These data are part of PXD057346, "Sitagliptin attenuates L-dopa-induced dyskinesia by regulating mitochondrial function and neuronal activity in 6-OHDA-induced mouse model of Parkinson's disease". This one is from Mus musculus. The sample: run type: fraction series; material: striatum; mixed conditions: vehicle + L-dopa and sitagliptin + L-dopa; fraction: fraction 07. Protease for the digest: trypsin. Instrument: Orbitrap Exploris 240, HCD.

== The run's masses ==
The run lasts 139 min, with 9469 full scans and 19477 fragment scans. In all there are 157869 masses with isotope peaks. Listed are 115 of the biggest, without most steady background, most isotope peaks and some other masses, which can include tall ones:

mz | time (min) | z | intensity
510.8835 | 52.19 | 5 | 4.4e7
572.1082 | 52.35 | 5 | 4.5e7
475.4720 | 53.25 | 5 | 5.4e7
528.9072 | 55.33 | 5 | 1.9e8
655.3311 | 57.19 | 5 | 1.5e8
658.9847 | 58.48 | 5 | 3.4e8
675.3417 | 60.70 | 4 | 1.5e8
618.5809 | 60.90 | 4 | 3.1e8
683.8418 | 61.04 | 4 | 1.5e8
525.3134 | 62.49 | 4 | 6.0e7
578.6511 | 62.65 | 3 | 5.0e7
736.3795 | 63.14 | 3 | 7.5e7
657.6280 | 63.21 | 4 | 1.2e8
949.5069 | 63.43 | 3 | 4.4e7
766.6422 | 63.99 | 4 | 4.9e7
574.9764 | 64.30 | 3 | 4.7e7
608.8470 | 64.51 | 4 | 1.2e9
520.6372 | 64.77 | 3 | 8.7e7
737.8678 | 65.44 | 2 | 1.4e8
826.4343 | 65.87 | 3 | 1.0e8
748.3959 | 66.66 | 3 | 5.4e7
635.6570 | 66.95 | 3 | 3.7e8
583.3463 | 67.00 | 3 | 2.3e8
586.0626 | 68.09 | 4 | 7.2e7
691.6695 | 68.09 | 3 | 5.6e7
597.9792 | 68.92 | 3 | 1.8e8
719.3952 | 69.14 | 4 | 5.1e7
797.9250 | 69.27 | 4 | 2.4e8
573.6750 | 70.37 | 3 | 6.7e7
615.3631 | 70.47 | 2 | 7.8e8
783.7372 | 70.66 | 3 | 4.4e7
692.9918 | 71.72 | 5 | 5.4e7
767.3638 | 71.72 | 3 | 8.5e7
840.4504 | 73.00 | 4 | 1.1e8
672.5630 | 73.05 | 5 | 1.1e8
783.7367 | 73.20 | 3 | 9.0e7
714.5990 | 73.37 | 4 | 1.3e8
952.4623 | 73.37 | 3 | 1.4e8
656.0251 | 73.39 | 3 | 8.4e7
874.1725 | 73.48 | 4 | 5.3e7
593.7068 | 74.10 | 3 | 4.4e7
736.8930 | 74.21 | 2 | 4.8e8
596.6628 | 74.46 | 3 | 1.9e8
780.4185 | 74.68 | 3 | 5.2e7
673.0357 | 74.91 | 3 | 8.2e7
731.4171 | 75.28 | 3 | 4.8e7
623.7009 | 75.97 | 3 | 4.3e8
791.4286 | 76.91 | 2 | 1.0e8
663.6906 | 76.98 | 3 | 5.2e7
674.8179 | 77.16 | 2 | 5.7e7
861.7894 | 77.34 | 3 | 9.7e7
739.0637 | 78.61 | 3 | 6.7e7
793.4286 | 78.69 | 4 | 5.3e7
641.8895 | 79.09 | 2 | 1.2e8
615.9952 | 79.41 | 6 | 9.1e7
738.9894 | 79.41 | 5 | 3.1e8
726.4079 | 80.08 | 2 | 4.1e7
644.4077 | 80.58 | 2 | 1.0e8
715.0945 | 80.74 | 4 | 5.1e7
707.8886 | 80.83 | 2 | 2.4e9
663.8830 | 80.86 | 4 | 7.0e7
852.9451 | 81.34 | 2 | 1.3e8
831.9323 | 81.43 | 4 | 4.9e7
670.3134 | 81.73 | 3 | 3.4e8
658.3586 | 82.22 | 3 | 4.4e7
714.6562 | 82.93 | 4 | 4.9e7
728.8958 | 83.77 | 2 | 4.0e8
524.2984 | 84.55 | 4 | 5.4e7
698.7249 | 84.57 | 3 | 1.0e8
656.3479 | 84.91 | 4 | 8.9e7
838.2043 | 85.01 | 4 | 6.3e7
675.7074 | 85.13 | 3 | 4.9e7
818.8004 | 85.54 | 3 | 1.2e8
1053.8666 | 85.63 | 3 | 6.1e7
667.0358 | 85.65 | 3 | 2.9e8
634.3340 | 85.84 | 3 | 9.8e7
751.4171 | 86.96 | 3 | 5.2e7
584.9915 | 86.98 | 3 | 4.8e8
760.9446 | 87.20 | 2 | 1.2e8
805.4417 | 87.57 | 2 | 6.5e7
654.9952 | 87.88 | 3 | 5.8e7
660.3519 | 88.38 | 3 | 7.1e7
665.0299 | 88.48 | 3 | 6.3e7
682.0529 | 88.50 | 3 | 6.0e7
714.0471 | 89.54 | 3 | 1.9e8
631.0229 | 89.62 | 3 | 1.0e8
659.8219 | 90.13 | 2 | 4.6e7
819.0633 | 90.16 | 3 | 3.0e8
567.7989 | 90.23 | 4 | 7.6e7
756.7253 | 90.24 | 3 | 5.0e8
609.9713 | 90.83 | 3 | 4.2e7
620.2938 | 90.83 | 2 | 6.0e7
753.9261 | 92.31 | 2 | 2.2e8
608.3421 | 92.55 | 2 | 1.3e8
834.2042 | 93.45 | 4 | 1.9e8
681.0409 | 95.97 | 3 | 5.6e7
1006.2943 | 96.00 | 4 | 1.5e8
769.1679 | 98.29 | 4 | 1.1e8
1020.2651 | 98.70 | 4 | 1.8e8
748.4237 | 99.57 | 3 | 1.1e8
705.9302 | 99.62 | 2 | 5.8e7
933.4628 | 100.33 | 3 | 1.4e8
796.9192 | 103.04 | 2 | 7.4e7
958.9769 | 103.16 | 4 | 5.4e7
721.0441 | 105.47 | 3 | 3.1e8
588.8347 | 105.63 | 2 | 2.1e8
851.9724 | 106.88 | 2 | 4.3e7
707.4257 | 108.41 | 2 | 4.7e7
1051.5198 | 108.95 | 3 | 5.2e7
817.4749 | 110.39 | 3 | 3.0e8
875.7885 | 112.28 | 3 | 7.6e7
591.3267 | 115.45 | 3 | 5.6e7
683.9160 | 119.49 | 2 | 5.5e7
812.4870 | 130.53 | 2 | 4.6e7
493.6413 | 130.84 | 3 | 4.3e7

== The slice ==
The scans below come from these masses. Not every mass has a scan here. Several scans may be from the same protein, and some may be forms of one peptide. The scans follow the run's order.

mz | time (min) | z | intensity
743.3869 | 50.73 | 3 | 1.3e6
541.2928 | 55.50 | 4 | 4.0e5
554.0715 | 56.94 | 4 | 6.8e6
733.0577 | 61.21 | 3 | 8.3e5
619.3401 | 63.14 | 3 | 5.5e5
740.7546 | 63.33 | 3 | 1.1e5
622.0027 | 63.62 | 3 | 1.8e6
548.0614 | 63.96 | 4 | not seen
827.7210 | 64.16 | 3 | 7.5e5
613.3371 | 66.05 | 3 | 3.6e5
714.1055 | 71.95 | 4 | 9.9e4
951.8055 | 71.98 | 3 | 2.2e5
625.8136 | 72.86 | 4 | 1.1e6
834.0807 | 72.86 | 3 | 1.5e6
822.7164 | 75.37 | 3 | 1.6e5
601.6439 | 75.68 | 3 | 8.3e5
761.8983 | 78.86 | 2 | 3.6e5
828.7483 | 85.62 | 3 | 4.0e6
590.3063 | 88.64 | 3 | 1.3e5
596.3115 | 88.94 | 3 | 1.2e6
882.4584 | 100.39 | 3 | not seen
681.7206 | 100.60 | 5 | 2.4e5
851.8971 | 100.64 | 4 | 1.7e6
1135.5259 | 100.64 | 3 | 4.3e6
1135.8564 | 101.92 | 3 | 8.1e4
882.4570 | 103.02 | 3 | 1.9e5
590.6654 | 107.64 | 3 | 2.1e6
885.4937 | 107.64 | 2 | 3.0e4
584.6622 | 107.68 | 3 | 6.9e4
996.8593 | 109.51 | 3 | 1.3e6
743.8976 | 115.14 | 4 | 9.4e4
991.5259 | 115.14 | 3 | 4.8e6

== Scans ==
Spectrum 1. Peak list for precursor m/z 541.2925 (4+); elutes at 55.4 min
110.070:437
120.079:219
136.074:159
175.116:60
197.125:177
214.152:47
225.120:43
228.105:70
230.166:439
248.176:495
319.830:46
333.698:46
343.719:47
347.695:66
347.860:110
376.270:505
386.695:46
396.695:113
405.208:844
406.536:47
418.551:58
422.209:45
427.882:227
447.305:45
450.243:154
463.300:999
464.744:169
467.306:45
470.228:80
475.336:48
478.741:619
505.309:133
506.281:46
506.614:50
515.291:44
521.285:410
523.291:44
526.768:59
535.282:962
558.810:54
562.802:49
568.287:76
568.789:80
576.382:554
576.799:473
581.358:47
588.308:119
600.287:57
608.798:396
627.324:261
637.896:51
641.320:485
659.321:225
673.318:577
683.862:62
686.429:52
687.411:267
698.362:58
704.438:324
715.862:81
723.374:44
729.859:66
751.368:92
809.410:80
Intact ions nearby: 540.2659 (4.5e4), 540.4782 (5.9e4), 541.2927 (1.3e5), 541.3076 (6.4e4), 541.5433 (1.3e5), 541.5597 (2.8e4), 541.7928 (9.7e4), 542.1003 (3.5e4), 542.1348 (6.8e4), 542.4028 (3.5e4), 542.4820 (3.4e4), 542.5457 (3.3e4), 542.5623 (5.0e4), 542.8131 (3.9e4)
Best candidate: (tmt)-GRNHDFLM(ox)EIQLSK(tmt) - high
From: Autophagy-related protein 2 homolog B (Atg2b, Q80XK6)
Interpreted peaks: 376.270 (y1); 463.300 (y2); 576.382 (y3); 704.438 (y4); 347.695 (b4++); 809.410 (b5); 405.208 (b5++); 478.741 (b6++); 535.282 (b7++); 608.798 (b8++); 673.318 (b9++); 729.859 (b10++); 686.429 (y4-H2O); 687.411 (y4-NH3); 343.719 (y4-H2O++); 396.695 (b5-NH3++); 470.228 (b6-NH3++); 526.768 (b7-NH3++); 600.287 (b8-NH3++); 110.070 (imm H); 120.079 (imm F); 230.166 (tag ion)

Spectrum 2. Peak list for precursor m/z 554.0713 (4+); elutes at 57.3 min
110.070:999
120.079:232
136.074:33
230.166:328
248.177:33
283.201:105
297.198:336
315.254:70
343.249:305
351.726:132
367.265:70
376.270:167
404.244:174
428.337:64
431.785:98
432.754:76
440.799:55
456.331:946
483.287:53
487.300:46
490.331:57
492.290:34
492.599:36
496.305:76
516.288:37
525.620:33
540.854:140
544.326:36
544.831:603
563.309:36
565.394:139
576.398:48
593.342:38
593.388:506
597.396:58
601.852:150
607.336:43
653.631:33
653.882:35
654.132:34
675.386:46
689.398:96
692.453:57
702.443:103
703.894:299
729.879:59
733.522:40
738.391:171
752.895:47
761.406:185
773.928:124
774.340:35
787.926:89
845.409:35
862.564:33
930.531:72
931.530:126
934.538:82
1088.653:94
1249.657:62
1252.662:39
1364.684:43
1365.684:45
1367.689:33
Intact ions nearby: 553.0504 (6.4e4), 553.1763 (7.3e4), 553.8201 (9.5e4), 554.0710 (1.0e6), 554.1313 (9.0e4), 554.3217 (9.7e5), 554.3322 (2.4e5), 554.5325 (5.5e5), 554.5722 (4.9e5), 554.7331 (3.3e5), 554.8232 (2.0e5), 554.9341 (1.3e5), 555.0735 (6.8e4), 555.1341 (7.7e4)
Best candidate: (tmt)-ILHVN(deam)GFNPEEK(tmt)K(tmt) - high
From: Guanine nucleotide-binding protein G(olf) subunit alpha (Gnal, Q8CGK7)
Interpreted peaks: 376.270 (y1); 733.522 (y2); 367.265 (y2++); 862.564 (y3); 431.785 (y3++); 496.305 (y4++); 1088.653 (y5); 544.831 (y5++); 601.852 (y6++); 675.386 (y7++); 703.894 (y8++); 761.406 (y9++); 343.249 (b1); 456.331 (b2); 593.388 (b3); 297.198 (b3++); 692.453 (b4); 404.244 (b5++); 432.754 (b6++); 563.309 (b8++); 487.300 (y4-H2O++); 593.342 (y6-NH3++); 752.895 (y9-NH3++); 315.254 (a1); 428.337 (a2); 565.394 (a3); 110.070 (imm H); 120.079 (imm F); 230.166 (tag ion)

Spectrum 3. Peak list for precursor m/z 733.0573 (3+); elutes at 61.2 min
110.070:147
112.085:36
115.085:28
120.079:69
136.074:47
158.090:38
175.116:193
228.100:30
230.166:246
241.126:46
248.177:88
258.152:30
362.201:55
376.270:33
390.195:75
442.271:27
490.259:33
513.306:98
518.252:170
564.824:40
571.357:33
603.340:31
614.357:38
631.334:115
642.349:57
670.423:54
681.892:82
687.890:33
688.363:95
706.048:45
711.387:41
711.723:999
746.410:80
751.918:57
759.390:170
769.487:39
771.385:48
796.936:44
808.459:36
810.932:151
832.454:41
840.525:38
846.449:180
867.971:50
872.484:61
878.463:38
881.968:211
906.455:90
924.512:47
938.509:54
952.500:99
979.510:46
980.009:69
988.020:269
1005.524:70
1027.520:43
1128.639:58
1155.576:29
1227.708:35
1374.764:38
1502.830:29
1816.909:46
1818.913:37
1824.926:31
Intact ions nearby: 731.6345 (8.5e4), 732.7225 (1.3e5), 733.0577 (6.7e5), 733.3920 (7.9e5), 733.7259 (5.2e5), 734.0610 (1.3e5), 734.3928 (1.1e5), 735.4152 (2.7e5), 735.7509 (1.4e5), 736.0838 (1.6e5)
Best candidate: (tmt)-C(cam)QLQFVK(tmt)EEAALM(ox)R - fairly high; (tmt)-C(cam)QLQFVK(tmt)EEASLMR - very low
The fragments do not clearly separate these candidates.
From: Microtubule cross-linking factor 3 (Mtcl3, Q6NZL0)
Interpreted peaks, assuming the first: 175.116 (y1); 390.195 (b1); 518.252 (b2); 631.334 (b3); 759.390 (b4); 906.455 (b5); 1005.524 (b6); 681.892 (b7++); 746.410 (b8++); 810.932 (b9++); 846.449 (b10++); 881.968 (b11++); 938.509 (b12++); 158.090 (y1-NH3); 258.152 (y2-CH4SO); 442.271 (y4-CH4SO); 513.306 (y5-CH4SO); 642.349 (y6-CH4SO); 771.385 (y7-CH4SO); 1128.639 (y8-CH4SO); 1227.708 (y9-CH4SO); 1374.764 (y10-CH4SO); 1502.830 (y11-CH4SO); 362.201 (a1); 490.259 (a2); 603.340 (a3); 878.463 (a5); 711.723 (parent-CH4SO+++); 112.085 (imm R-NH3); 120.079 (imm F); 230.166 (tag ion)

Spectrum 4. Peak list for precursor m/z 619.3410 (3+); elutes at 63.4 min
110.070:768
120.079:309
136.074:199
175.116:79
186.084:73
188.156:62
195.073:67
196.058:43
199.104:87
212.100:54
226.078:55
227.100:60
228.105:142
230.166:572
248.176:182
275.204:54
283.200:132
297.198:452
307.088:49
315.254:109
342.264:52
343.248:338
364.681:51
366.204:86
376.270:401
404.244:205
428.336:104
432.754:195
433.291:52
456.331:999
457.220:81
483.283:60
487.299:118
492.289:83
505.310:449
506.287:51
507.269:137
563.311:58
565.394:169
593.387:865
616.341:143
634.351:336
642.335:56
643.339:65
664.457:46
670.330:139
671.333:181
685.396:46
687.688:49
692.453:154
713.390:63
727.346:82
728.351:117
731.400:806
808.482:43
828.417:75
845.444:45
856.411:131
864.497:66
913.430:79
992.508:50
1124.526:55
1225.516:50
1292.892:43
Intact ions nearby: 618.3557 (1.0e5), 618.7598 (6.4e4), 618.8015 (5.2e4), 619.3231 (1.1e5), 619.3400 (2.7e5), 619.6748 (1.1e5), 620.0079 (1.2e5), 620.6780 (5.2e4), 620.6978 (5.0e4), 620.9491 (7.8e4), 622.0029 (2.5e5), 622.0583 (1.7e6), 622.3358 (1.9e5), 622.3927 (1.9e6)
Compared with scan 2, this peptide measures about 357.25 Da lighter. The peaks in common include that scan's b2, b3, b3++, b4, b5++, b6++, b8++ and y1. Moved by the same mass, divided by the ion's charge: scan 2's y3 to 505.310 (y2 here), y5 to 731.400 (y4 here), y5++ to 366.204 (y4++ here).
Best candidate: (tmt)-ILHVN(deam)GFNPEEK(tmt) - high
From: Guanine nucleotide-binding protein G(olf) subunit alpha (Gnal, Q8CGK7)
Interpreted peaks: 376.270 (y1); 505.310 (y2); 634.351 (y3); 731.400 (y4); 366.204 (y4++); 845.444 (y5); 992.508 (y6); 343.248 (b1); 456.331 (b2); 593.387 (b3); 297.198 (b3++); 692.453 (b4); 404.244 (b5++); 864.497 (b6); 432.754 (b6++); 506.287 (b7++); 563.311 (b8++); 487.299 (y2-H2O); 616.341 (y3-H2O); 713.390 (y4-H2O); 828.417 (y5-NH3); 315.254 (a1); 428.336 (a2); 565.394 (a3); 664.457 (a4); 199.104 (int. PE-CO); 212.100 (int. NP); 227.100 (int. PE); 110.070 (imm H); 120.079 (imm F); 230.166 (tag ion)

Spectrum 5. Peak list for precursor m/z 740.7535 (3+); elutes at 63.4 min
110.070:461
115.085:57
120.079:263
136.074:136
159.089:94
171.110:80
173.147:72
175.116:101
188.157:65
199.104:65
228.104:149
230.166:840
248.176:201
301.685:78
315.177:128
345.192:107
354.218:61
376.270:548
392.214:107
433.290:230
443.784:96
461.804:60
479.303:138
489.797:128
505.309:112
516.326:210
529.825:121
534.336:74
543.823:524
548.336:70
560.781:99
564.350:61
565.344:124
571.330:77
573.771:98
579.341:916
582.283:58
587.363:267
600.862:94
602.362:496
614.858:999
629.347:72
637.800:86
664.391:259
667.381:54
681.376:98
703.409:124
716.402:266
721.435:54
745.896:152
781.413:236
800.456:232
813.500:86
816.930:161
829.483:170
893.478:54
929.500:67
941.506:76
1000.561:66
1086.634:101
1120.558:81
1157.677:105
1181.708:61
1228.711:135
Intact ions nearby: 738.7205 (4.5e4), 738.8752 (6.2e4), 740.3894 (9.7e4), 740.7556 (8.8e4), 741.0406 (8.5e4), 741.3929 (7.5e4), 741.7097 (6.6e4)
Best candidate: (tmt)-K(tmt)IGEAEAAVIEAM(ox)GK(tmt) - fairly high
From: Flotillin-2 (Flot2, Q60634)
Interpreted peaks: 376.270 (y1); 433.290 (y2); 893.478 (y6); 443.784 (b4++); 479.303 (b5++); 1086.634 (b6); 543.823 (b6++); 1157.677 (b7); 579.341 (b7++); 1228.711 (b8); 614.858 (b8++); 664.391 (b9++); 516.326 (y3-CH4SO); 587.363 (y4-CH4SO); 716.402 (y5-CH4SO); 829.483 (y6-CH4SO); 230.166 (tag ion)

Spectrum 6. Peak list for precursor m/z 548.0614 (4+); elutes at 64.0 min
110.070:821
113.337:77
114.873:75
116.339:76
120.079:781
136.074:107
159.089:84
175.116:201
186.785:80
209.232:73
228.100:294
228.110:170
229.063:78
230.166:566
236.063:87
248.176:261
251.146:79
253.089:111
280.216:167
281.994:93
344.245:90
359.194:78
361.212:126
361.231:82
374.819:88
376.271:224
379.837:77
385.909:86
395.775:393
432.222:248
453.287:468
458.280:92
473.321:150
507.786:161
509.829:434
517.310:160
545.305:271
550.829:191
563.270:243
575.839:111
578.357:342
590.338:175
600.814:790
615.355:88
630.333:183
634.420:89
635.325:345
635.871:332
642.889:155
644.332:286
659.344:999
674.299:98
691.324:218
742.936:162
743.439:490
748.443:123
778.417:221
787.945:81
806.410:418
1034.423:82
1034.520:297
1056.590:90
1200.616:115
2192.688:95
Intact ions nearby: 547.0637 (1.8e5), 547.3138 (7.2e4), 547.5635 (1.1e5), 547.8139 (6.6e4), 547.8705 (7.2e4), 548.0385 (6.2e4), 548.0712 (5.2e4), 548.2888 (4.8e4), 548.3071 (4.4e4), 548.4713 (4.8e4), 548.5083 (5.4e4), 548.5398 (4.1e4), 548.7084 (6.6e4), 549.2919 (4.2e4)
Best candidate: (tmt)-DSINFLDHIN(deam)GK(tmt)K(tmt) - high
From: Zinc finger matrin-type protein 2 (Zmat2, Q9CPW7)
Interpreted peaks: 376.271 (y1); 395.775 (y3++); 453.287 (y4++); 509.829 (y5++); 578.357 (y6++); 385.909 (y6+++); 635.871 (y7++); 432.222 (b2); 545.305 (b3); 659.344 (b4); 806.410 (b5); 1034.520 (b7); 517.310 (a3); 778.417 (a5); 251.146 (int. HI); 253.089 (int. DH); 110.070 (imm H); 120.079 (imm F); 230.166 (tag ion)

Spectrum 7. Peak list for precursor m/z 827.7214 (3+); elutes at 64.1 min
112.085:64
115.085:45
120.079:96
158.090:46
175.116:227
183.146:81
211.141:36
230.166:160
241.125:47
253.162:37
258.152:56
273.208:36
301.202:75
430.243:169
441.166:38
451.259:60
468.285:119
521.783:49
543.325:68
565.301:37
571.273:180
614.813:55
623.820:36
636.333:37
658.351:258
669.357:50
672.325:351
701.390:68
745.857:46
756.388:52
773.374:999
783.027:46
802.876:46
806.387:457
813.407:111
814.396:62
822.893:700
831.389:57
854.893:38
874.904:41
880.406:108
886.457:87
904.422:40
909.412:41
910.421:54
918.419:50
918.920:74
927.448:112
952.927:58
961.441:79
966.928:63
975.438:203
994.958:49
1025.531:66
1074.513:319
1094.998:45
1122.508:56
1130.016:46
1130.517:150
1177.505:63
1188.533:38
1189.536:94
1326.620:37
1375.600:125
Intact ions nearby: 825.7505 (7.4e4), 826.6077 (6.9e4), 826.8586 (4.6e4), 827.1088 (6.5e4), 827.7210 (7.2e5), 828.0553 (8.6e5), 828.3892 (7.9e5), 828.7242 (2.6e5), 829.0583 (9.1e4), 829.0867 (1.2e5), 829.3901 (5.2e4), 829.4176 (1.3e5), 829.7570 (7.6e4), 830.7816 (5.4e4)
Best candidate: (tmt)-AELDDLRGEDFNGSSNPLM(ox)R - high
From: Microtubule cross-linking factor 3 (Mtcl3, Q6NZL0)
Interpreted peaks: 175.116 (y1); 854.893 (y15++); 301.202 (b1); 430.243 (b2); 543.325 (b3); 658.351 (b4); 773.374 (b5); 886.457 (b6); 521.783 (b7++); 614.813 (b9++); 672.325 (b10++); 745.857 (b11++); 802.876 (b12++); 831.389 (b13++); 874.904 (b14++); 918.419 (b15++); 975.438 (b16++); 158.090 (y1-NH3); 258.152 (y2-CH4SO); 468.285 (y4-CH4SO); 669.357 (y6-CH4SO); 756.388 (y7-CH4SO); 813.407 (y8-CH4SO); 927.448 (y9-CH4SO); 1074.513 (y10-CH4SO); 1189.536 (y11-CH4SO); 1375.600 (y13-CH4SO); 822.893 (y15-CH4SO++); 1025.531 (b7-NH3); 1326.620 (b10-NH3); 909.412 (b15-H2O++); 966.928 (b16-NH3++); 273.208 (a1); 806.387 (parent-CH4SO+++); 183.146 (int. PL-CO); 211.141 (int. PL); 112.085 (imm R-NH3); 120.079 (imm F); 230.166 (tag ion); 918.920 (b15++ M+1)

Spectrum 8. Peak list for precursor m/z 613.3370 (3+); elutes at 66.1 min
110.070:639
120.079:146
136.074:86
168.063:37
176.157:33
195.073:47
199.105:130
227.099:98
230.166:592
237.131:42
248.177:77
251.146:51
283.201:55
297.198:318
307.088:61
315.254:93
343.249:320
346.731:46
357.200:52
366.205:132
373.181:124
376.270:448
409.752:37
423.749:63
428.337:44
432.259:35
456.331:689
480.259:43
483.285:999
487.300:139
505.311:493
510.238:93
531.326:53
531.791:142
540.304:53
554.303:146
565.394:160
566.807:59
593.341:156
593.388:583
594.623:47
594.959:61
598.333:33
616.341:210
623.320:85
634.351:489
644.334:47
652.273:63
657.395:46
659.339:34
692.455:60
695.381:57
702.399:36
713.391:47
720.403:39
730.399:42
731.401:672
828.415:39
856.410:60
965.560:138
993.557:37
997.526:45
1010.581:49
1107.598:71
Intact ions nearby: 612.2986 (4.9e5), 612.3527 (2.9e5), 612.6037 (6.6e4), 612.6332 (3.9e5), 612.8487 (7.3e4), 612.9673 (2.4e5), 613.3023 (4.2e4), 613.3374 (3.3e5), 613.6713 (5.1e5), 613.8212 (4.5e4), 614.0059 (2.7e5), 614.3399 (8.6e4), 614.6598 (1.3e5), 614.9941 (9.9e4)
Against scan 4, this peptide measures about 18.01 Da lighter. Recurring here: that scan's b3, b3++, b4, y1, y2, y3, y4 and y4++. Shifted by that mass, divided by the ion's charge: that scan's b8++ to 554.303.
Best candidate: (tmt)-ILHVNGFN(-nh3)PEEK(tmt) - low; (tmt)-ILHVN(-nh3)GFNPEEK(tmt) - very low
Positional isomers that this scan does not fully resolve.
From: Guanine nucleotide-binding protein G(olf) subunit alpha (Gnal, Q8CGK7), if the peptide is right
Interpreted peaks, assuming the first: 376.270 (y1); 505.311 (y2); 634.351 (y3); 731.401 (y4); 366.205 (y4++); 828.415 (y5); 343.249 (b1); 456.331 (b2); 593.388 (b3); 297.198 (b3++); 692.455 (b4); 346.731 (b4++); 432.259 (b6++); 1010.581 (b7); 1107.598 (b8); 554.303 (b8++); 487.300 (y2-H2O); 616.341 (y3-H2O); 713.391 (y4-H2O); 357.200 (y4-H2O++); 423.749 (b6-NH3++); 993.557 (b7-NH3); 315.254 (a1); 428.337 (a2); 565.394 (a3); 195.073 (int. N(-nh3)P); 199.105 (int. PE-CO); 227.099 (int. PE); 237.131 (int. HV); 251.146 (int. LH); 110.070 (imm H); 120.079 (imm F); 230.166 (tag ion)

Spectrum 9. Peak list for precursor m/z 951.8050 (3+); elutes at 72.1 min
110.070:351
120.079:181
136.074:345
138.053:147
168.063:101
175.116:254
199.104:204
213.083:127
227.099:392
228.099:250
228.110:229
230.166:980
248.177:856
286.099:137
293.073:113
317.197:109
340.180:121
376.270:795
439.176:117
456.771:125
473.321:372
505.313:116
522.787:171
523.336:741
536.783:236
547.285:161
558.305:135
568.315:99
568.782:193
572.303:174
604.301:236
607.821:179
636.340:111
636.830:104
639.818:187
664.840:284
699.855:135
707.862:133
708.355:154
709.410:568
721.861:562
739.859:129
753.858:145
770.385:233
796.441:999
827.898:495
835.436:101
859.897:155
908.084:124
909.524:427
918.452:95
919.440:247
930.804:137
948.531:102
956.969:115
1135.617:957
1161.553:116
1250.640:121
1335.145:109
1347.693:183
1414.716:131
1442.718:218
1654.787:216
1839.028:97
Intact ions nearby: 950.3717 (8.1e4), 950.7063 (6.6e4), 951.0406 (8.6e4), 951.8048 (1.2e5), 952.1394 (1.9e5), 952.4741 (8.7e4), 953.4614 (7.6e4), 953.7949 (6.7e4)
Best candidate: (tmt)-GRTATM(ox)LC(cam)AAGGNPDPEISWFK(tmt) - high
From: Receptor-type tyrosine-protein phosphatase F (Ptprf, A2A8L5)
Interpreted peaks: 376.270 (y1); 523.336 (y2); 709.410 (y3); 796.441 (y4); 909.524 (y5); 1135.617 (y7); 568.315 (y7++); 1250.640 (y8); 1347.693 (y9); 568.782 (b8++); 604.301 (b9++); 639.818 (b10++); 753.858 (b13++); 859.897 (b15++); 1442.718 (b13-CH4SO); 1654.787 (b15-CH4SO); 340.180 (int. PEI); 439.176 (int. PDPE); 120.079 (imm F); 230.166 (tag ion)

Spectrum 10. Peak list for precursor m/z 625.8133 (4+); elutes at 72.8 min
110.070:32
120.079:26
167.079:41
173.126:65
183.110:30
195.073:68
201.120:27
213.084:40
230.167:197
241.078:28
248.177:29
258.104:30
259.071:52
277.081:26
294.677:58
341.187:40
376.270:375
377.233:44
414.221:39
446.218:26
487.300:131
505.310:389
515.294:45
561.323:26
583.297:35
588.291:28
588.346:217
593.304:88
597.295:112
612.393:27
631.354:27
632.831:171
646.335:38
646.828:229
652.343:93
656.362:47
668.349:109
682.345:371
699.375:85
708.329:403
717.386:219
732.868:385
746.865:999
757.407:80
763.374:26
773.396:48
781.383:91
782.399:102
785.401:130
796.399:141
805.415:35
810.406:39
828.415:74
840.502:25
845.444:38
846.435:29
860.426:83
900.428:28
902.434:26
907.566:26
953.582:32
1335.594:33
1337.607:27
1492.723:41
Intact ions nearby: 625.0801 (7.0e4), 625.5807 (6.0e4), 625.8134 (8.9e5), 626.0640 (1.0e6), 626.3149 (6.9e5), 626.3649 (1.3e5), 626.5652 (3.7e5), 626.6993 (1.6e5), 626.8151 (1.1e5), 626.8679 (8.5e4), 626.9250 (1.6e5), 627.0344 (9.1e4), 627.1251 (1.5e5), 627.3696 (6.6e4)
Best candidate: (tmt)-FTDDLRESVAEVQEM(ox)EK(tmt) - high
From: IQ motif and SEC7 domain-containing protein 1 (Iqsec1, Q8R0S2)
Interpreted peaks: 376.270 (y1); 505.310 (y2); 652.343 (y3); 781.383 (y4); 377.233 (b1); 593.304 (b3); 708.329 (b4); 597.295 (b8++); 646.828 (b9++); 682.345 (b10++); 1492.723 (b11); 746.865 (b11++); 796.399 (b12++); 860.426 (b13++); 487.300 (y2-H2O); 588.346 (y3-CH4SO); 717.386 (y4-CH4SO); 763.374 (y4-H2O); 845.444 (y5-CH4SO); 446.218 (y5-H2O++); 588.291 (b8-H2O++); 258.104 (int. QE); 259.071 (int. EM(ox)-H2O); 277.081 (int. EM(ox)); 120.079 (imm F); 230.167 (tag ion)

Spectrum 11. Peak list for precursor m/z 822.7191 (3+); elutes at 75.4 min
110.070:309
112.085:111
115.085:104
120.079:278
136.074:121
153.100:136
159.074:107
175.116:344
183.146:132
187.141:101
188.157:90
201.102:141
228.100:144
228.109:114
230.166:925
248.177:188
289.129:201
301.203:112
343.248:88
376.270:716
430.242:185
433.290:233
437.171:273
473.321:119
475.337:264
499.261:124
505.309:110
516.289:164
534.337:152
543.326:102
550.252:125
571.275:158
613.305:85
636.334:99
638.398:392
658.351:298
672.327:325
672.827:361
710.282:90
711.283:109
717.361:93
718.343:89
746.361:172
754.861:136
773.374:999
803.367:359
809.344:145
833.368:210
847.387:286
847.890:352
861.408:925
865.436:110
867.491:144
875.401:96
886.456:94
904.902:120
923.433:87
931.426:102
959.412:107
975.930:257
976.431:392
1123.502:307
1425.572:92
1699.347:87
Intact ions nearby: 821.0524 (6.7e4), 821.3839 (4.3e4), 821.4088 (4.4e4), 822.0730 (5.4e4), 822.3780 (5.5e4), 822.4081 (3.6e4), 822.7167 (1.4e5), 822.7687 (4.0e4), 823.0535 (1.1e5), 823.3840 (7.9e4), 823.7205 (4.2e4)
Relative to scan 7, this peptide measures about 15.01 Da lighter. The peaks in common include that scan's b1, b2, b3, b4, b5, b6, b10++ and y1. Shifted by that mass, divided by the ion's charge: scan 7's y15++ to 847.387.
Best candidate: (tmt)-AELDDLRGEDFN(deam)GSSNPLMR - fairly high
From: Microtubule cross-linking factor 3 (Mtcl3, Q6NZL0)
Interpreted peaks: 175.116 (y1); 516.289 (y4); 717.361 (y6); 861.408 (y8); 976.431 (y9); 1123.502 (y10); 847.387 (y15++); 904.902 (y16++); 301.203 (b1); 430.242 (b2); 543.326 (b3); 658.351 (b4); 773.374 (b5); 886.456 (b6); 672.327 (b10++); 803.367 (b12++); 875.401 (b14++); 975.930 (b16++); 289.129 (y2-NH3); 499.261 (y4-NH3); 613.305 (y5-NH3); 959.412 (y9-NH3); 112.085 (imm R-NH3); 120.079 (imm F); 230.166 (tag ion); 672.827 (b10++ M+1); 847.890 (y15++ M+1)

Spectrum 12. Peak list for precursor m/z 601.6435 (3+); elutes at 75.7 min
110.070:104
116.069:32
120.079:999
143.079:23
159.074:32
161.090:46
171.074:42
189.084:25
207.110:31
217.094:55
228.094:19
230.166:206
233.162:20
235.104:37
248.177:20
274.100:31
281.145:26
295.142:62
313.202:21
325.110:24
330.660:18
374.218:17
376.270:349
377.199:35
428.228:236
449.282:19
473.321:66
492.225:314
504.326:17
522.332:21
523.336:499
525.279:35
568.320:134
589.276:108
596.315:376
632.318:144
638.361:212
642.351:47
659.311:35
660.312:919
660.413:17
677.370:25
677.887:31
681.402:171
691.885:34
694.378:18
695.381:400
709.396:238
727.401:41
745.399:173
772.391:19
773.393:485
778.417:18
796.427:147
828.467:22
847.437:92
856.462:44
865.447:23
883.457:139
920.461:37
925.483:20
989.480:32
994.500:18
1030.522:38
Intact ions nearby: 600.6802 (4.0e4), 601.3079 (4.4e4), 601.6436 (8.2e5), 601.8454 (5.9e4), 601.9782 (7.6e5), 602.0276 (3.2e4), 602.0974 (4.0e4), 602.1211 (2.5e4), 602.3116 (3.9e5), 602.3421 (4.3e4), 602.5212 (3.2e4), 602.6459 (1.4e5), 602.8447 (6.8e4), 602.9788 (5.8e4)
Best candidate: (tmt)-M(ox)DPAIFSTGDFK(tmt) - high
From: Autophagy-related protein 2 homolog B (Atg2b, Q80XK6)
Interpreted peaks: 376.270 (y1); 523.336 (y2); 638.361 (y3); 695.381 (y4); 796.427 (y5); 883.457 (y6); 1030.522 (y7); 377.199 (b1); 492.225 (b2); 589.276 (b3); 660.312 (b4); 773.393 (b5); 920.461 (b6); 677.370 (y4-H2O); 778.417 (y5-H2O); 865.447 (y6-H2O); 428.228 (b2-CH4SO); 525.279 (b3-CH4SO); 596.315 (b4-CH4SO); 709.396 (b5-CH4SO); 856.462 (b6-CH4SO); 989.480 (b7-H2O); 632.318 (a4); 745.399 (a5); 159.074 (int. TG); 161.090 (int. ST-CO); 171.074 (int. ST-H2O); 189.084 (int. ST); 207.110 (int. FS-CO); 217.094 (int. FS-H2O); 235.104 (int. FS); 274.100 (int. TGD); 120.079 (imm F); 230.166 (tag ion)

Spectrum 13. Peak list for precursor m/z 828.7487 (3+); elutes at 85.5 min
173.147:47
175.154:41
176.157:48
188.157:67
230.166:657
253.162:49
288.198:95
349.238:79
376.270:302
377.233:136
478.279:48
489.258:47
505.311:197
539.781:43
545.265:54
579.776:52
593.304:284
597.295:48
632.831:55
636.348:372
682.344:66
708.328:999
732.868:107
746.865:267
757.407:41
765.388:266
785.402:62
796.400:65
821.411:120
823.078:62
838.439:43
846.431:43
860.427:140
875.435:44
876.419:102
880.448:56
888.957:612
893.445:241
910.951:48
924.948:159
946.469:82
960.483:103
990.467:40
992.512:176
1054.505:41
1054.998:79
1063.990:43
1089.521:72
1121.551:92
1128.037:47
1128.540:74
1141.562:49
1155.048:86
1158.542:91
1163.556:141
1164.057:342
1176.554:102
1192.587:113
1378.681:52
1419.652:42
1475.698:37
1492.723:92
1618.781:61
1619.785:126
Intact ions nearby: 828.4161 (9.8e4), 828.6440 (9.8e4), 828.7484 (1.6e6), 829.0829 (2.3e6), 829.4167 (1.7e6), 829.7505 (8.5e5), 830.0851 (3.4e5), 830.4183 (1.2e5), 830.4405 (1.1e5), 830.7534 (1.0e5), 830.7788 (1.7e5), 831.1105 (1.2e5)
Compared with scan 10, the neutral mass is about 16.00 Da lighter. Recurring here: scan 10's b8++, b10++, b11, b11++, b12++, b13++, y1 and y2. Moved by the same mass: that scan's y3 to 636.348, y4 to 765.388.
Best candidate: (tmt)-FTDDLRESVAEVQEMEK(tmt) - high
From: IQ motif and SEC7 domain-containing protein 1 (Iqsec1, Q8R0S2)
Interpreted peaks: 376.270 (y1); 505.311 (y2); 253.162 (y2++); 636.348 (y3); 765.388 (y4); 893.445 (y5); 992.512 (y6); 1121.551 (y7); 1192.587 (y8); 1378.681 (y10); 888.957 (y13++); 946.469 (y14++); 1054.505 (y16++); 377.233 (b1); 478.279 (b2); 593.304 (b3); 708.328 (b4); 821.411 (b5); 489.258 (b6++); 597.295 (b8++); 682.344 (b10++); 1492.723 (b11); 746.865 (b11++); 796.400 (b12++); 860.427 (b13++); 924.948 (b14++); 990.467 (b15++); 875.435 (y5-H2O); 876.419 (y5-NH3); 880.448 (y13-NH3++); 960.483 (b6-NH3); 1089.521 (b7-NH3); 545.265 (b7-NH3++); 1176.554 (b8-NH3); 1475.698 (b11-NH3); 349.238 (a1); 823.078 (parent-NH3+++); 230.166 (tag ion); 1054.998 (y16++ M+1)

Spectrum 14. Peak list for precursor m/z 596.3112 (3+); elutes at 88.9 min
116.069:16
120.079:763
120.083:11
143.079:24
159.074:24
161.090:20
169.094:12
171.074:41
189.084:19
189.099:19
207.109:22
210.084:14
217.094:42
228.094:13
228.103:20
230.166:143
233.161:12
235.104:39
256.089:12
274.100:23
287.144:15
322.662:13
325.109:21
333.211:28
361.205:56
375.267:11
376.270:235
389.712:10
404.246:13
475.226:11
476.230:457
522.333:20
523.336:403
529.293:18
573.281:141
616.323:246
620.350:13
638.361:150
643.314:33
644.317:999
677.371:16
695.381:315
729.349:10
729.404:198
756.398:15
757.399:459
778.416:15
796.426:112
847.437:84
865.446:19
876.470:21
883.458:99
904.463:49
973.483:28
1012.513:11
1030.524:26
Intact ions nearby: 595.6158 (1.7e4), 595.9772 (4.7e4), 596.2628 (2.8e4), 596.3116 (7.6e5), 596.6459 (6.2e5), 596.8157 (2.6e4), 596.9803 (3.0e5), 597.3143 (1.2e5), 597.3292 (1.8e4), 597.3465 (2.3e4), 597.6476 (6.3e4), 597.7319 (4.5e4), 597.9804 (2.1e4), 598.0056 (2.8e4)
Against scan 12, this peptide measures about 16.00 Da lighter. Shared peaks include that scan's y1, y2, y3, y4, y5, y6 and y7. Shifted by that mass: scan 12's b1 to 361.205, b2 to 476.230, b3 to 573.281, b4 to 644.317, b5 to 757.399.
Best candidate: (tmt)-MDPAIFSTGDFK(tmt) - high
From: Autophagy-related protein 2 homolog B (Atg2b, Q80XK6)
Interpreted peaks: 376.270 (y1); 523.336 (y2); 638.361 (y3); 695.381 (y4); 796.426 (y5); 883.458 (y6); 1030.524 (y7); 361.205 (b1); 476.230 (b2); 573.281 (b3); 644.317 (b4); 757.399 (b5); 904.463 (b6); 620.350 (y3-H2O); 677.371 (y4-H2O); 778.416 (y5-H2O); 389.712 (y5-H2O++); 865.446 (y6-H2O); 1012.513 (y7-H2O); 973.483 (b7-H2O); 333.211 (a1); 616.323 (a4); 729.404 (a5); 876.470 (a6); 159.074 (int. TG); 161.090 (int. ST-CO); 169.094 (int. PA); 171.074 (int. ST-H2O); 189.084 (int. ST); 207.109 (int. FS-CO); 217.094 (int. FS-H2O); 235.104 (int. FS); 256.089 (int. TGD-H2O); 274.100 (int. TGD); 120.079 (imm F); 230.166 (tag ion)

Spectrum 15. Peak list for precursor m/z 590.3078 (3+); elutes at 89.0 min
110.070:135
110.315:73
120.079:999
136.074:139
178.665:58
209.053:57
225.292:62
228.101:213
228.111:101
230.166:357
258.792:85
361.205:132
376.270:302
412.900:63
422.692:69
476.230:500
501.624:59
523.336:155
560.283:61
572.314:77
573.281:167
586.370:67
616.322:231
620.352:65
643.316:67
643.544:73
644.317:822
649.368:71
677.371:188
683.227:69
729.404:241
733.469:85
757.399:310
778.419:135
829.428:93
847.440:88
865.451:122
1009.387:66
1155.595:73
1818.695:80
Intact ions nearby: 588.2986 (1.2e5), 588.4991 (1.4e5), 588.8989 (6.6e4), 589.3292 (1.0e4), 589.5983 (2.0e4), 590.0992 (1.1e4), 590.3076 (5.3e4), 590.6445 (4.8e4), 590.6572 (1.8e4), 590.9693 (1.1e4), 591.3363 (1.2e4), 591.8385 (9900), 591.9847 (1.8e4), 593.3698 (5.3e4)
Compared with scan 14, the neutral mass is about 18.01 Da lighter. Recurring here: scan 14's b1, b2, b3, b4, b5, y1 and y2. Shifted by that mass: that scan's y3 to 620.352, y4 to 677.371, y5 to 778.419, y6 to 865.451.
Best candidate: (tmt)-MDPAIFSTGD(-h2o)FK(tmt) - fairly high
From: Autophagy-related protein 2 homolog B (Atg2b, Q80XK6)
Interpreted peaks: 376.270 (y1); 523.336 (y2); 620.352 (y3); 677.371 (y4); 778.419 (y5); 865.451 (y6); 361.205 (b1); 476.230 (b2); 573.281 (b3); 644.317 (b4); 757.399 (b5); 847.440 (y6-H2O); 616.322 (a4); 729.404 (a5); 120.079 (imm F); 230.166 (tag ion)

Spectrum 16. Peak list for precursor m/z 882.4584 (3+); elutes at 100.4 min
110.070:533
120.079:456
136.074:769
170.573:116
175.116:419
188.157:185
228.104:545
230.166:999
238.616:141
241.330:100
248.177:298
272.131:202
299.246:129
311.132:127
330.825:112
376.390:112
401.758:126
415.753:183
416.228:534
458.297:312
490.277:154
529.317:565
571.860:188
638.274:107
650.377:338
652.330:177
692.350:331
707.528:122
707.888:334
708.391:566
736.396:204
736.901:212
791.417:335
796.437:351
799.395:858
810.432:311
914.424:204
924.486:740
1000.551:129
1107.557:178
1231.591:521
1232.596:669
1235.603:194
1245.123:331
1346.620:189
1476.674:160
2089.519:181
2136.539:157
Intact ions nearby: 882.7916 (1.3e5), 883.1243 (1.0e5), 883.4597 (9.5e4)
Best candidate: (tmt)-AN(deam)GK(tmt)LNLEDGFLDFYSINR - high
From: Protocadherin Fat 3 (Fat3, Q8BNA6)
Interpreted peaks: 175.116 (y1); 652.330 (y5); 799.395 (y6); 914.424 (y7); 1231.591 (y10); 1346.620 (y11); 416.228 (b2); 415.753 (b4++); 529.317 (b6++); 650.377 (b8++); 707.888 (b9++); 736.396 (b10++); 272.131 (y2-NH3); 120.079 (imm F); 136.074 (imm Y); 230.166 (tag ion); 708.391 (b9++ M+1); 736.901 (b10++ M+1); 1232.596 (y10 M+1)

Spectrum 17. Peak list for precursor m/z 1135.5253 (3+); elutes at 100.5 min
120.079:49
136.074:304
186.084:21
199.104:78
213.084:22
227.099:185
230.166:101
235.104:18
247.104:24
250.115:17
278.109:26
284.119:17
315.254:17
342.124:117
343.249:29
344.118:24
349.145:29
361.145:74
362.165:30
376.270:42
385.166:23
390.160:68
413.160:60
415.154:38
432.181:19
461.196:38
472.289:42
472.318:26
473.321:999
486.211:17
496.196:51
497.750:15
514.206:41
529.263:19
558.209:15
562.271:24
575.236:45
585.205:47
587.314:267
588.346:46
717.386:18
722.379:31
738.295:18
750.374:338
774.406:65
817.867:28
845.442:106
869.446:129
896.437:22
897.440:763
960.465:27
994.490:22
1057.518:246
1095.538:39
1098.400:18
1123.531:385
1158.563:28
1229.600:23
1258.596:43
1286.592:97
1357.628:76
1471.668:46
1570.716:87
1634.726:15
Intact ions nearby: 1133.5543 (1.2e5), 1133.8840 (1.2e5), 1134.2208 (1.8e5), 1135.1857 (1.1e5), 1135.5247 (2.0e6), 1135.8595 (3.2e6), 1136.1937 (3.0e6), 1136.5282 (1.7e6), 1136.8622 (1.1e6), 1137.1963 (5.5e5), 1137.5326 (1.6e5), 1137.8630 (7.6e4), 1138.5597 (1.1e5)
Best candidate: (tmt)-IEDYFPEYANYTVPEDATPDAGEDPK(tmt) - high
From: Guanine nucleotide-binding protein G(olf) subunit alpha (Gnal, Q8CGK7)
Interpreted peaks: 376.270 (y1); 473.321 (y2); 588.346 (y3); 717.386 (y4); 774.406 (y5); 845.442 (y6); 960.465 (y7); 1057.518 (y8); 529.263 (y8++); 1158.563 (y9); 1229.600 (y10); 1570.716 (y13); 343.249 (b1); 472.289 (b2); 587.314 (b3); 750.374 (b4); 897.440 (b5); 994.490 (b6); 1123.531 (b7); 1286.592 (b8); 1357.628 (b9); 1471.668 (b10); 1634.726 (b11); 315.254 (a1); 722.379 (a4); 869.446 (a5); 1095.538 (a7); 1258.596 (a8); 186.084 (int. AN); 199.104 (int. TP); 213.084 (int. PD); 227.099 (int. PE); 235.104 (int. YA); 250.115 (int. NY-CO); 278.109 (int. NY); 284.119 (int. PDA); 342.124 (int. PED); 349.145 (int. YAN); 385.166 (int. DATP); 390.160 (int. PEY); 413.160 (int. PEDA); 461.196 (int. PEYA); 514.206 (int. PEDAT); 575.236 (int. PEYAN); 585.205 (int. PDAGED); 738.295 (int. PEYANY); 120.079 (imm F); 136.074 (imm Y); 230.166 (tag ion)

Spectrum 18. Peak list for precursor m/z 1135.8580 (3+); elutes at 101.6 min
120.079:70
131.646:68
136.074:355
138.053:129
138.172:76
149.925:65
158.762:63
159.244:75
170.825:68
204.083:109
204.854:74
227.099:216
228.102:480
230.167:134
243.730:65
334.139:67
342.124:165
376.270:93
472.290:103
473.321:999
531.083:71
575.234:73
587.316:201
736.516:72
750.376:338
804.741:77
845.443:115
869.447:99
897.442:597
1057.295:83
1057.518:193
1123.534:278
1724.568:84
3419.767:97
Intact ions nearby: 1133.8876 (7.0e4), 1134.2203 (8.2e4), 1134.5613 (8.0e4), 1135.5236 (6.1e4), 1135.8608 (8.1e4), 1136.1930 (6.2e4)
Best candidate: (tmt)-IEDYFPEYANYTVPEDATPDAGEDPK(tmt) via the M+1 peak - medium; (tmt)-IEDYFPEYAN(deam)YTVPEDATPDAGEDPK(tmt) - very low
The extra dalton could be deamidation or an isotope peak.
From: Guanine nucleotide-binding protein G(olf) subunit alpha (Gnal, Q8CGK7)
Interpreted peaks, assuming the first: 376.270 (y1); 473.321 (y2); 845.443 (y6); 1057.518 (y8); 472.290 (b2); 587.316 (b3); 750.376 (b4); 897.442 (b5); 1123.534 (b7); 869.447 (a5); 227.099 (int. PE); 342.124 (int. PED); 575.234 (int. PEYAN); 120.079 (imm F); 136.074 (imm Y); 230.167 (tag ion)

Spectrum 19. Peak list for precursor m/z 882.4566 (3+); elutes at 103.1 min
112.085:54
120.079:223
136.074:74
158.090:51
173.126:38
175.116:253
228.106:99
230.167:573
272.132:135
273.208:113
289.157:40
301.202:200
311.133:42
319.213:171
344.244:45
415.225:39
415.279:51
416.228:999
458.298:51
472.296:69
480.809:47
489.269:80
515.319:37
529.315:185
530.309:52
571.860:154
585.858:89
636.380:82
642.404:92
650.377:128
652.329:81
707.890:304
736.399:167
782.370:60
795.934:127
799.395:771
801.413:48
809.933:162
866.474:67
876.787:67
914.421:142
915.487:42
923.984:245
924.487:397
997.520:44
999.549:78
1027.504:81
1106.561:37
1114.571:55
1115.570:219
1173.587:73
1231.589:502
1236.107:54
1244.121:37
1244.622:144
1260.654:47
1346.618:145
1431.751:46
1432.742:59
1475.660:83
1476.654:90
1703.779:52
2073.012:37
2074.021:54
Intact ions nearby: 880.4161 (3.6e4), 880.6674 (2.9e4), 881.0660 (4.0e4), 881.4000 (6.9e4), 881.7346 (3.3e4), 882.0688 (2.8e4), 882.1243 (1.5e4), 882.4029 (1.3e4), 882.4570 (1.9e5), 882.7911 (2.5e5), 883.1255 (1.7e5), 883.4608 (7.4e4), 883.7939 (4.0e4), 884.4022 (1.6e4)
The same precursor as scan 16, but 3 min later. The peaks in common include scan 16's b9++, b10++, y1, y5, y6, y7, y10 and y11.
Best candidate: (tmt)-AN(deam)GK(tmt)LNLEDGFLDFYSINR - high
From: Protocadherin Fat 3 (Fat3, Q8BNA6)
Interpreted peaks: 175.116 (y1); 289.157 (y2); 489.269 (y4); 652.329 (y5); 799.395 (y6); 914.421 (y7); 1027.504 (y8); 1231.589 (y10); 1346.618 (y11); 1475.660 (y12); 1115.570 (y17++); 301.202 (b1); 416.228 (b2); 472.296 (b5++); 529.315 (b6++); 585.858 (b7++); 650.377 (b8++); 707.890 (b9++); 736.399 (b10++); 809.933 (b11++); 866.474 (b12++); 923.984 (b13++); 997.520 (b14++); 158.090 (y1-NH3); 272.132 (y2-NH3); 782.370 (y6-NH3); 1106.561 (y17-H2O++); 801.413 (b11-NH3++); 273.208 (a1); 876.787 (parent-NH3+++); 311.133 (int. FY); 415.279 (int. GK(tmt)); 530.309 (int. N(deam)GK(tmt)); 642.404 (int. GK(tmt)LN); 112.085 (imm R-NH3); 120.079 (imm F); 136.074 (imm Y); 230.167 (tag ion); 924.487 (b13++ M+1); 1476.654 (y12 M+1)

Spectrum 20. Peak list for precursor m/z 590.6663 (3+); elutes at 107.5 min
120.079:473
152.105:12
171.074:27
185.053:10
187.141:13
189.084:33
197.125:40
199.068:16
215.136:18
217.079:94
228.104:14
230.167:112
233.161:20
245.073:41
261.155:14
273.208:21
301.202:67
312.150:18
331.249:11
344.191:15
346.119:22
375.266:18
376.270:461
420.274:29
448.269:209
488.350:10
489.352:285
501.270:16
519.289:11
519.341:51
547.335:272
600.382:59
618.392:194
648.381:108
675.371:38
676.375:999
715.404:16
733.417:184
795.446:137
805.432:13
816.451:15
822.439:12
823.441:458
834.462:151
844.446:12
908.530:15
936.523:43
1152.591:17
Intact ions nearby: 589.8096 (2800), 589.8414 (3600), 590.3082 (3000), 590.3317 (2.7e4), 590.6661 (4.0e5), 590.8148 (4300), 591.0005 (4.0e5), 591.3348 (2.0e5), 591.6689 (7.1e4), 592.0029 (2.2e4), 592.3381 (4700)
Best candidate: (tmt)-AFVEFLTDEIK(tmt) - high
From: Complement component 1 Q subcomponent-binding protein, mitochondrial (C1qbp, O35658)
Interpreted peaks: 376.270 (y1); 489.352 (y2); 618.392 (y3); 733.417 (y4); 834.462 (y5); 301.202 (b1); 448.269 (b2); 547.335 (b3); 676.375 (b4); 823.441 (b5); 936.523 (b6); 1152.591 (b8); 600.382 (y3-H2O); 715.404 (y4-H2O); 816.451 (y5-H2O); 805.432 (b5-H2O); 273.208 (a1); 420.274 (a2); 519.341 (a3); 648.381 (a4); 795.446 (a5); 908.530 (a6); 187.141 (int. LT-CO); 189.084 (int. TD-CO); 197.125 (int. LT-H2O); 199.068 (int. TD-H2O); 215.136 (int. LT); 217.079 (int. TD); 233.161 (int. FL-CO); 245.073 (int. DE); 261.155 (int. FL); 346.119 (int. TDE); 120.079 (imm F); 230.167 (tag ion)

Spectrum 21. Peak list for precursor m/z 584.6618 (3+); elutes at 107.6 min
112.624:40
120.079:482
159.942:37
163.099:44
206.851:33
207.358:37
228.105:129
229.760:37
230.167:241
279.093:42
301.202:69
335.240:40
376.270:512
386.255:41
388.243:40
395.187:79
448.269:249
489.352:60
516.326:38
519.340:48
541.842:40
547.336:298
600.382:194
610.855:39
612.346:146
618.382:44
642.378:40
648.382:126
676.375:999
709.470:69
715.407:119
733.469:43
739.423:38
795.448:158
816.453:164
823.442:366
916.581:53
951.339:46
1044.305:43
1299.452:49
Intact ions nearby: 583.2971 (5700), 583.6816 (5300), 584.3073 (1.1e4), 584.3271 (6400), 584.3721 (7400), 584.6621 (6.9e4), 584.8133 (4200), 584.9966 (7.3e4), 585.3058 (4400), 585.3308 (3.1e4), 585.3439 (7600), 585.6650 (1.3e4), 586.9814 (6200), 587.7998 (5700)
Against scan 20, this peptide measures about 18.01 Da lighter. Recurring here: scan 20's b1, b2, b3, b4, b5, y1 and y2. Shifted by that mass: that scan's y4 to 715.407, y5 to 816.453.
Best candidate: (tmt)-AFVEFLTD(-h2o)EIK(tmt) - low; (tmt)-AFVEFLTDE(-h2o)IK(tmt) - very low; (tmt)-AFVEFLT(-h2o)DEIK(tmt) - very low
Positional isomers that this scan does not fully resolve.
From: Complement component 1 Q subcomponent-binding protein, mitochondrial (C1qbp, O35658)
Interpreted peaks, assuming the first: 376.270 (y1); 489.352 (y2); 715.407 (y4); 816.453 (y5); 301.202 (b1); 448.269 (b2); 547.336 (b3); 676.375 (b4); 823.442 (b5); 600.382 (y3-H2O); 519.340 (a3); 648.382 (a4); 795.448 (a5); 120.079 (imm F); 230.167 (tag ion)

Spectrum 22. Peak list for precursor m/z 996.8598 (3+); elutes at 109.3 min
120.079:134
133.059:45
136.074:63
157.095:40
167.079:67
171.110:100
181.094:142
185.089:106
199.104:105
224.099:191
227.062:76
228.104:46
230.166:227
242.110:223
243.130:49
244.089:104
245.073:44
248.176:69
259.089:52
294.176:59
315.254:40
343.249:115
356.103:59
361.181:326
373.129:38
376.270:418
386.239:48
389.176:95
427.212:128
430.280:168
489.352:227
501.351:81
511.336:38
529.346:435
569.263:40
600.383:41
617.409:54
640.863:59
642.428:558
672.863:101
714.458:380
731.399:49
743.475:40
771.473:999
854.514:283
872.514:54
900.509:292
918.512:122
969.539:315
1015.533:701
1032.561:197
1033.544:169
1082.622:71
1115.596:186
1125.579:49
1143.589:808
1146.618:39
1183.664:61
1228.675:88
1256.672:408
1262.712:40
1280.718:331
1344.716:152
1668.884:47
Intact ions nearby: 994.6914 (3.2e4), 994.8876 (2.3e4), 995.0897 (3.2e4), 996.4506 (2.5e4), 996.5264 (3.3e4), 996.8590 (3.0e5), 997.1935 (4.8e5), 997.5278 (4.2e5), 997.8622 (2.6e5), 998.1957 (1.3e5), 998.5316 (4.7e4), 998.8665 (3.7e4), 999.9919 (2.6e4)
Best candidate: (tmt)-LSVLEEDQLPSGFPTIDM(ox)GPQLK(tmt) - high
From: Receptor-type tyrosine-protein phosphatase F (Ptprf, A2A8L5)
Interpreted peaks: 376.270 (y1); 489.352 (y2); 617.409 (y3); 714.458 (y4); 386.239 (y5++); 918.512 (y6); 1033.544 (y7); 1146.618 (y8); 1344.716 (y10); 672.863 (y10++); 343.249 (b1); 430.280 (b2); 529.346 (b3); 642.428 (b4); 771.473 (b5); 900.509 (b6); 1015.533 (b7); 1143.589 (b8); 1256.672 (b9); 600.383 (y3-NH3); 854.514 (y6-CH4SO); 969.539 (y7-CH4SO); 1082.622 (y8-CH4SO); 1183.664 (y9-CH4SO); 1280.718 (y10-CH4SO); 640.863 (y10-CH4SO++); 1668.884 (y14-CH4SO); 511.336 (b3-H2O); 1125.579 (b8-H2O); 315.254 (a1); 501.351 (a3); 743.475 (a5); 872.514 (a6); 1115.596 (a8); 1228.675 (a9); 157.095 (int. PS-CO); 167.079 (int. PS-H2O); 171.110 (int. PT-CO); 181.094 (int. PT-H2O); 185.089 (int. PS); 199.104 (int. PT); 224.099 (int. PSG-H2O); 227.062 (int. ED-H2O); 242.110 (int. PSG); 243.130 (int. LE); 244.089 (int. DQ); 245.073 (int. ED); 259.089 (int. EE); 373.129 (int. EDQ); 389.176 (int. PSGF); 427.212 (int. PTID); 120.079 (imm F); 230.166 (tag ion)

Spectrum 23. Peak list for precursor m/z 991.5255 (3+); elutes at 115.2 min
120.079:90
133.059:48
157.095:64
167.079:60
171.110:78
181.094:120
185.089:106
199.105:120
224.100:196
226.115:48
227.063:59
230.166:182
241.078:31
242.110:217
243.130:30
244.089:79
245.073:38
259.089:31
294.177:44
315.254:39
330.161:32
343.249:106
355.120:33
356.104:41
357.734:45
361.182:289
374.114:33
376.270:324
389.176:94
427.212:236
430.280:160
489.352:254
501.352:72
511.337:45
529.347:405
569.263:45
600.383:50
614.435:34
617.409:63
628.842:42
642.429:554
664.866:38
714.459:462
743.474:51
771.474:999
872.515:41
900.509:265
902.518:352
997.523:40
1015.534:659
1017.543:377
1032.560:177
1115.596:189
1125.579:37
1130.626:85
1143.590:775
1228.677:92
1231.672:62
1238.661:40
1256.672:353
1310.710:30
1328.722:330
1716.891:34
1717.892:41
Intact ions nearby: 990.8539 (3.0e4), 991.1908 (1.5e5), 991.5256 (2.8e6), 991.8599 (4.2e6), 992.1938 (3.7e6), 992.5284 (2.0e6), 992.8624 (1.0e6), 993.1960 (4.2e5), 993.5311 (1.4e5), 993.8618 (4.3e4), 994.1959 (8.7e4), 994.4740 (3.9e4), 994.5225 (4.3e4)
Relative to scan 22, the neutral mass is about 16.00 Da lighter. The peaks in common include that scan's b6, b7, b8, b9, y1, y2, y3 and y4. Moved by the same mass, divided by the ion's charge: scan 22's y6 to 902.518, y7 to 1017.543, y8 to 1130.626, y10 to 1328.722, y10++ to 664.866.
Best candidate: (tmt)-LSVLEEDQLPSGFPTIDMGPQLK(tmt) - high
From: Receptor-type tyrosine-protein phosphatase F (Ptprf, A2A8L5)
Interpreted peaks: 376.270 (y1); 489.352 (y2); 617.409 (y3); 714.459 (y4); 357.734 (y4++); 902.518 (y6); 1017.543 (y7); 1130.626 (y8); 1231.672 (y9); 1328.722 (y10); 664.866 (y10++); 1716.891 (y14); 343.249 (b1); 430.280 (b2); 529.347 (b3); 642.429 (b4); 771.474 (b5); 900.509 (b6); 1015.534 (b7); 1143.590 (b8); 1256.672 (b9); 600.383 (y3-NH3); 1310.710 (y10-H2O); 511.337 (b3-H2O); 997.523 (b7-H2O); 1125.579 (b8-H2O); 1238.661 (b9-H2O); 315.254 (a1); 501.352 (a3); 614.435 (a4); 743.474 (a5); 872.515 (a6); 1115.596 (a8); 1228.677 (a9); 157.095 (int. PS-CO); 167.079 (int. PS-H2O); 171.110 (int. PT-CO); 181.094 (int. PT-H2O); 185.089 (int. PS); 199.105 (int. PT); 224.100 (int. PSG-H2O); 226.115 (int. PQ); 227.063 (int. ED-H2O); 241.078 (int. EE-H2O); 242.110 (int. PSG); 243.130 (int. LE); 244.089 (int. DQ); 245.073 (int. ED); 259.089 (int. EE); 330.161 (int. TID); 356.104 (int. EED-H2O); 374.114 (int. EED); 389.176 (int. PSGF); 427.212 (int. PTID); 120.079 (imm F); 230.166 (tag ion); 1717.892 (y14 M+1)

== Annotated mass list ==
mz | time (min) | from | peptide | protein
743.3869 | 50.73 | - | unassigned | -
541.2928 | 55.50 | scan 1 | (tmt)-GRNHDFLM(ox)EIQLSK(tmt) | Atg2b
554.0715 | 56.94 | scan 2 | (tmt)-ILHVN(deam)GFNPEEK(tmt)K(tmt) | Gnal
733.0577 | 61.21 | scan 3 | (tmt)-C(cam)QLQFVK(tmt)EEAALM(ox)R | Mtcl3
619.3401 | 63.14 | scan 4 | (tmt)-ILHVN(deam)GFNPEEK(tmt) | Gnal
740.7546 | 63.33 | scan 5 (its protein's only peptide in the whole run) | (tmt)-K(tmt)IGEAEAAVIEAM(ox)GK(tmt) | Flot2 (rests on one peptide)
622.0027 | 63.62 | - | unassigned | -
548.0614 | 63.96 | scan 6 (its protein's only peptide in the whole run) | (tmt)-DSINFLDHIN(deam)GK(tmt)K(tmt) | Zmat2 (rests on one peptide)
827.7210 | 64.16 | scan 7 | (tmt)-AELDDLRGEDFNGSSNPLM(ox)R | Mtcl3
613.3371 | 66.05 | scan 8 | (tmt)-ILHVNGFN(-nh3)PEEK(tmt) (uncertain) | Gnal, if the peptide is right
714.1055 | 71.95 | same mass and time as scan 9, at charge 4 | (tmt)-GRTATM(ox)LC(cam)AAGGNPDPEISWFK(tmt) | Ptprf
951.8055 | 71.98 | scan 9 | (tmt)-GRTATM(ox)LC(cam)AAGGNPDPEISWFK(tmt) | Ptprf
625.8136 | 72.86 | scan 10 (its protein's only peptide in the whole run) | (tmt)-FTDDLRESVAEVQEM(ox)EK(tmt) | Iqsec1 (rests on one peptide)
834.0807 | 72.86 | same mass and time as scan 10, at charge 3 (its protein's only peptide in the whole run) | (tmt)-FTDDLRESVAEVQEM(ox)EK(tmt) | Iqsec1 (rests on one peptide)
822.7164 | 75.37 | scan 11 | (tmt)-AELDDLRGEDFN(deam)GSSNPLMR | Mtcl3
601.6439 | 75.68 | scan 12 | (tmt)-M(ox)DPAIFSTGDFK(tmt) | Atg2b
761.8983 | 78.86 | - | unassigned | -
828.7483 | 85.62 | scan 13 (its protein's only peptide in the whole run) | (tmt)-FTDDLRESVAEVQEMEK(tmt) | Iqsec1 (rests on one peptide)
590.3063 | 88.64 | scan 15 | (tmt)-MDPAIFSTGD(-h2o)FK(tmt) | Atg2b
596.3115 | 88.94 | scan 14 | (tmt)-MDPAIFSTGDFK(tmt) | Atg2b
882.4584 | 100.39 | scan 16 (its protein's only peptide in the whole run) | (tmt)-AN(deam)GK(tmt)LNLEDGFLDFYSINR | Fat3 (rests on one peptide)
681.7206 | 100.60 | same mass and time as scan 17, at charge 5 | (tmt)-IEDYFPEYANYTVPEDATPDAGEDPK(tmt) | Gnal
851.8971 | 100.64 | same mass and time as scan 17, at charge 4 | (tmt)-IEDYFPEYANYTVPEDATPDAGEDPK(tmt) | Gnal
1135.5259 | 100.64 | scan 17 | (tmt)-IEDYFPEYANYTVPEDATPDAGEDPK(tmt) | Gnal
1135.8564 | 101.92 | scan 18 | (tmt)-IEDYFPEYANYTVPEDATPDAGEDPK(tmt) via the M+1 peak (uncertain) | Gnal
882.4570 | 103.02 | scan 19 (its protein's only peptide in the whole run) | (tmt)-AN(deam)GK(tmt)LNLEDGFLDFYSINR | Fat3 (rests on one peptide)
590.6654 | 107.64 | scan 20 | (tmt)-AFVEFLTDEIK(tmt) | C1qbp
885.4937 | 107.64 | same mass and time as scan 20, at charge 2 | (tmt)-AFVEFLTDEIK(tmt) | C1qbp
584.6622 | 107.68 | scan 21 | (tmt)-AFVEFLTD(-h2o)EIK(tmt) (site uncertain) | C1qbp
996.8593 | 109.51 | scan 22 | (tmt)-LSVLEEDQLPSGFPTIDM(ox)GPQLK(tmt) | Ptprf
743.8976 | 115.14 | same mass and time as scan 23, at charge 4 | (tmt)-LSVLEEDQLPSGFPTIDMGPQLK(tmt) | Ptprf
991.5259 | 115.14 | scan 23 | (tmt)-LSVLEEDQLPSGFPTIDMGPQLK(tmt) | Ptprf

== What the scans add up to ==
- Scans 1, 12, 14 and 15: 2 peptides of Autophagy-related protein 2 homolog B (Atg2b, Q80XK6). These scans cover residues 549-560 and 1599-1612 of its 2075 residues.
- Scans 2, 4, 17 and 18: 3 peptides of Guanine nucleotide-binding protein G(olf) subunit alpha (Gnal, Q8CGK7). These scans cover residues 64-76 and 295-320 of its 381 residues. Scan 8 may belong here too.
- Scans 3, 7 and 11: 2 peptides of Microtubule cross-linking factor 3 (Mtcl3, Q6NZL0). These scans cover residues 525-538 and 615-634 of its 945 residues.
- Scans 9, 22 and 23: 2 peptides of Receptor-type tyrosine-protein phosphatase F (Ptprf, A2A8L5). These scans cover residues 122-144 and 149-170 of its 1898 residues.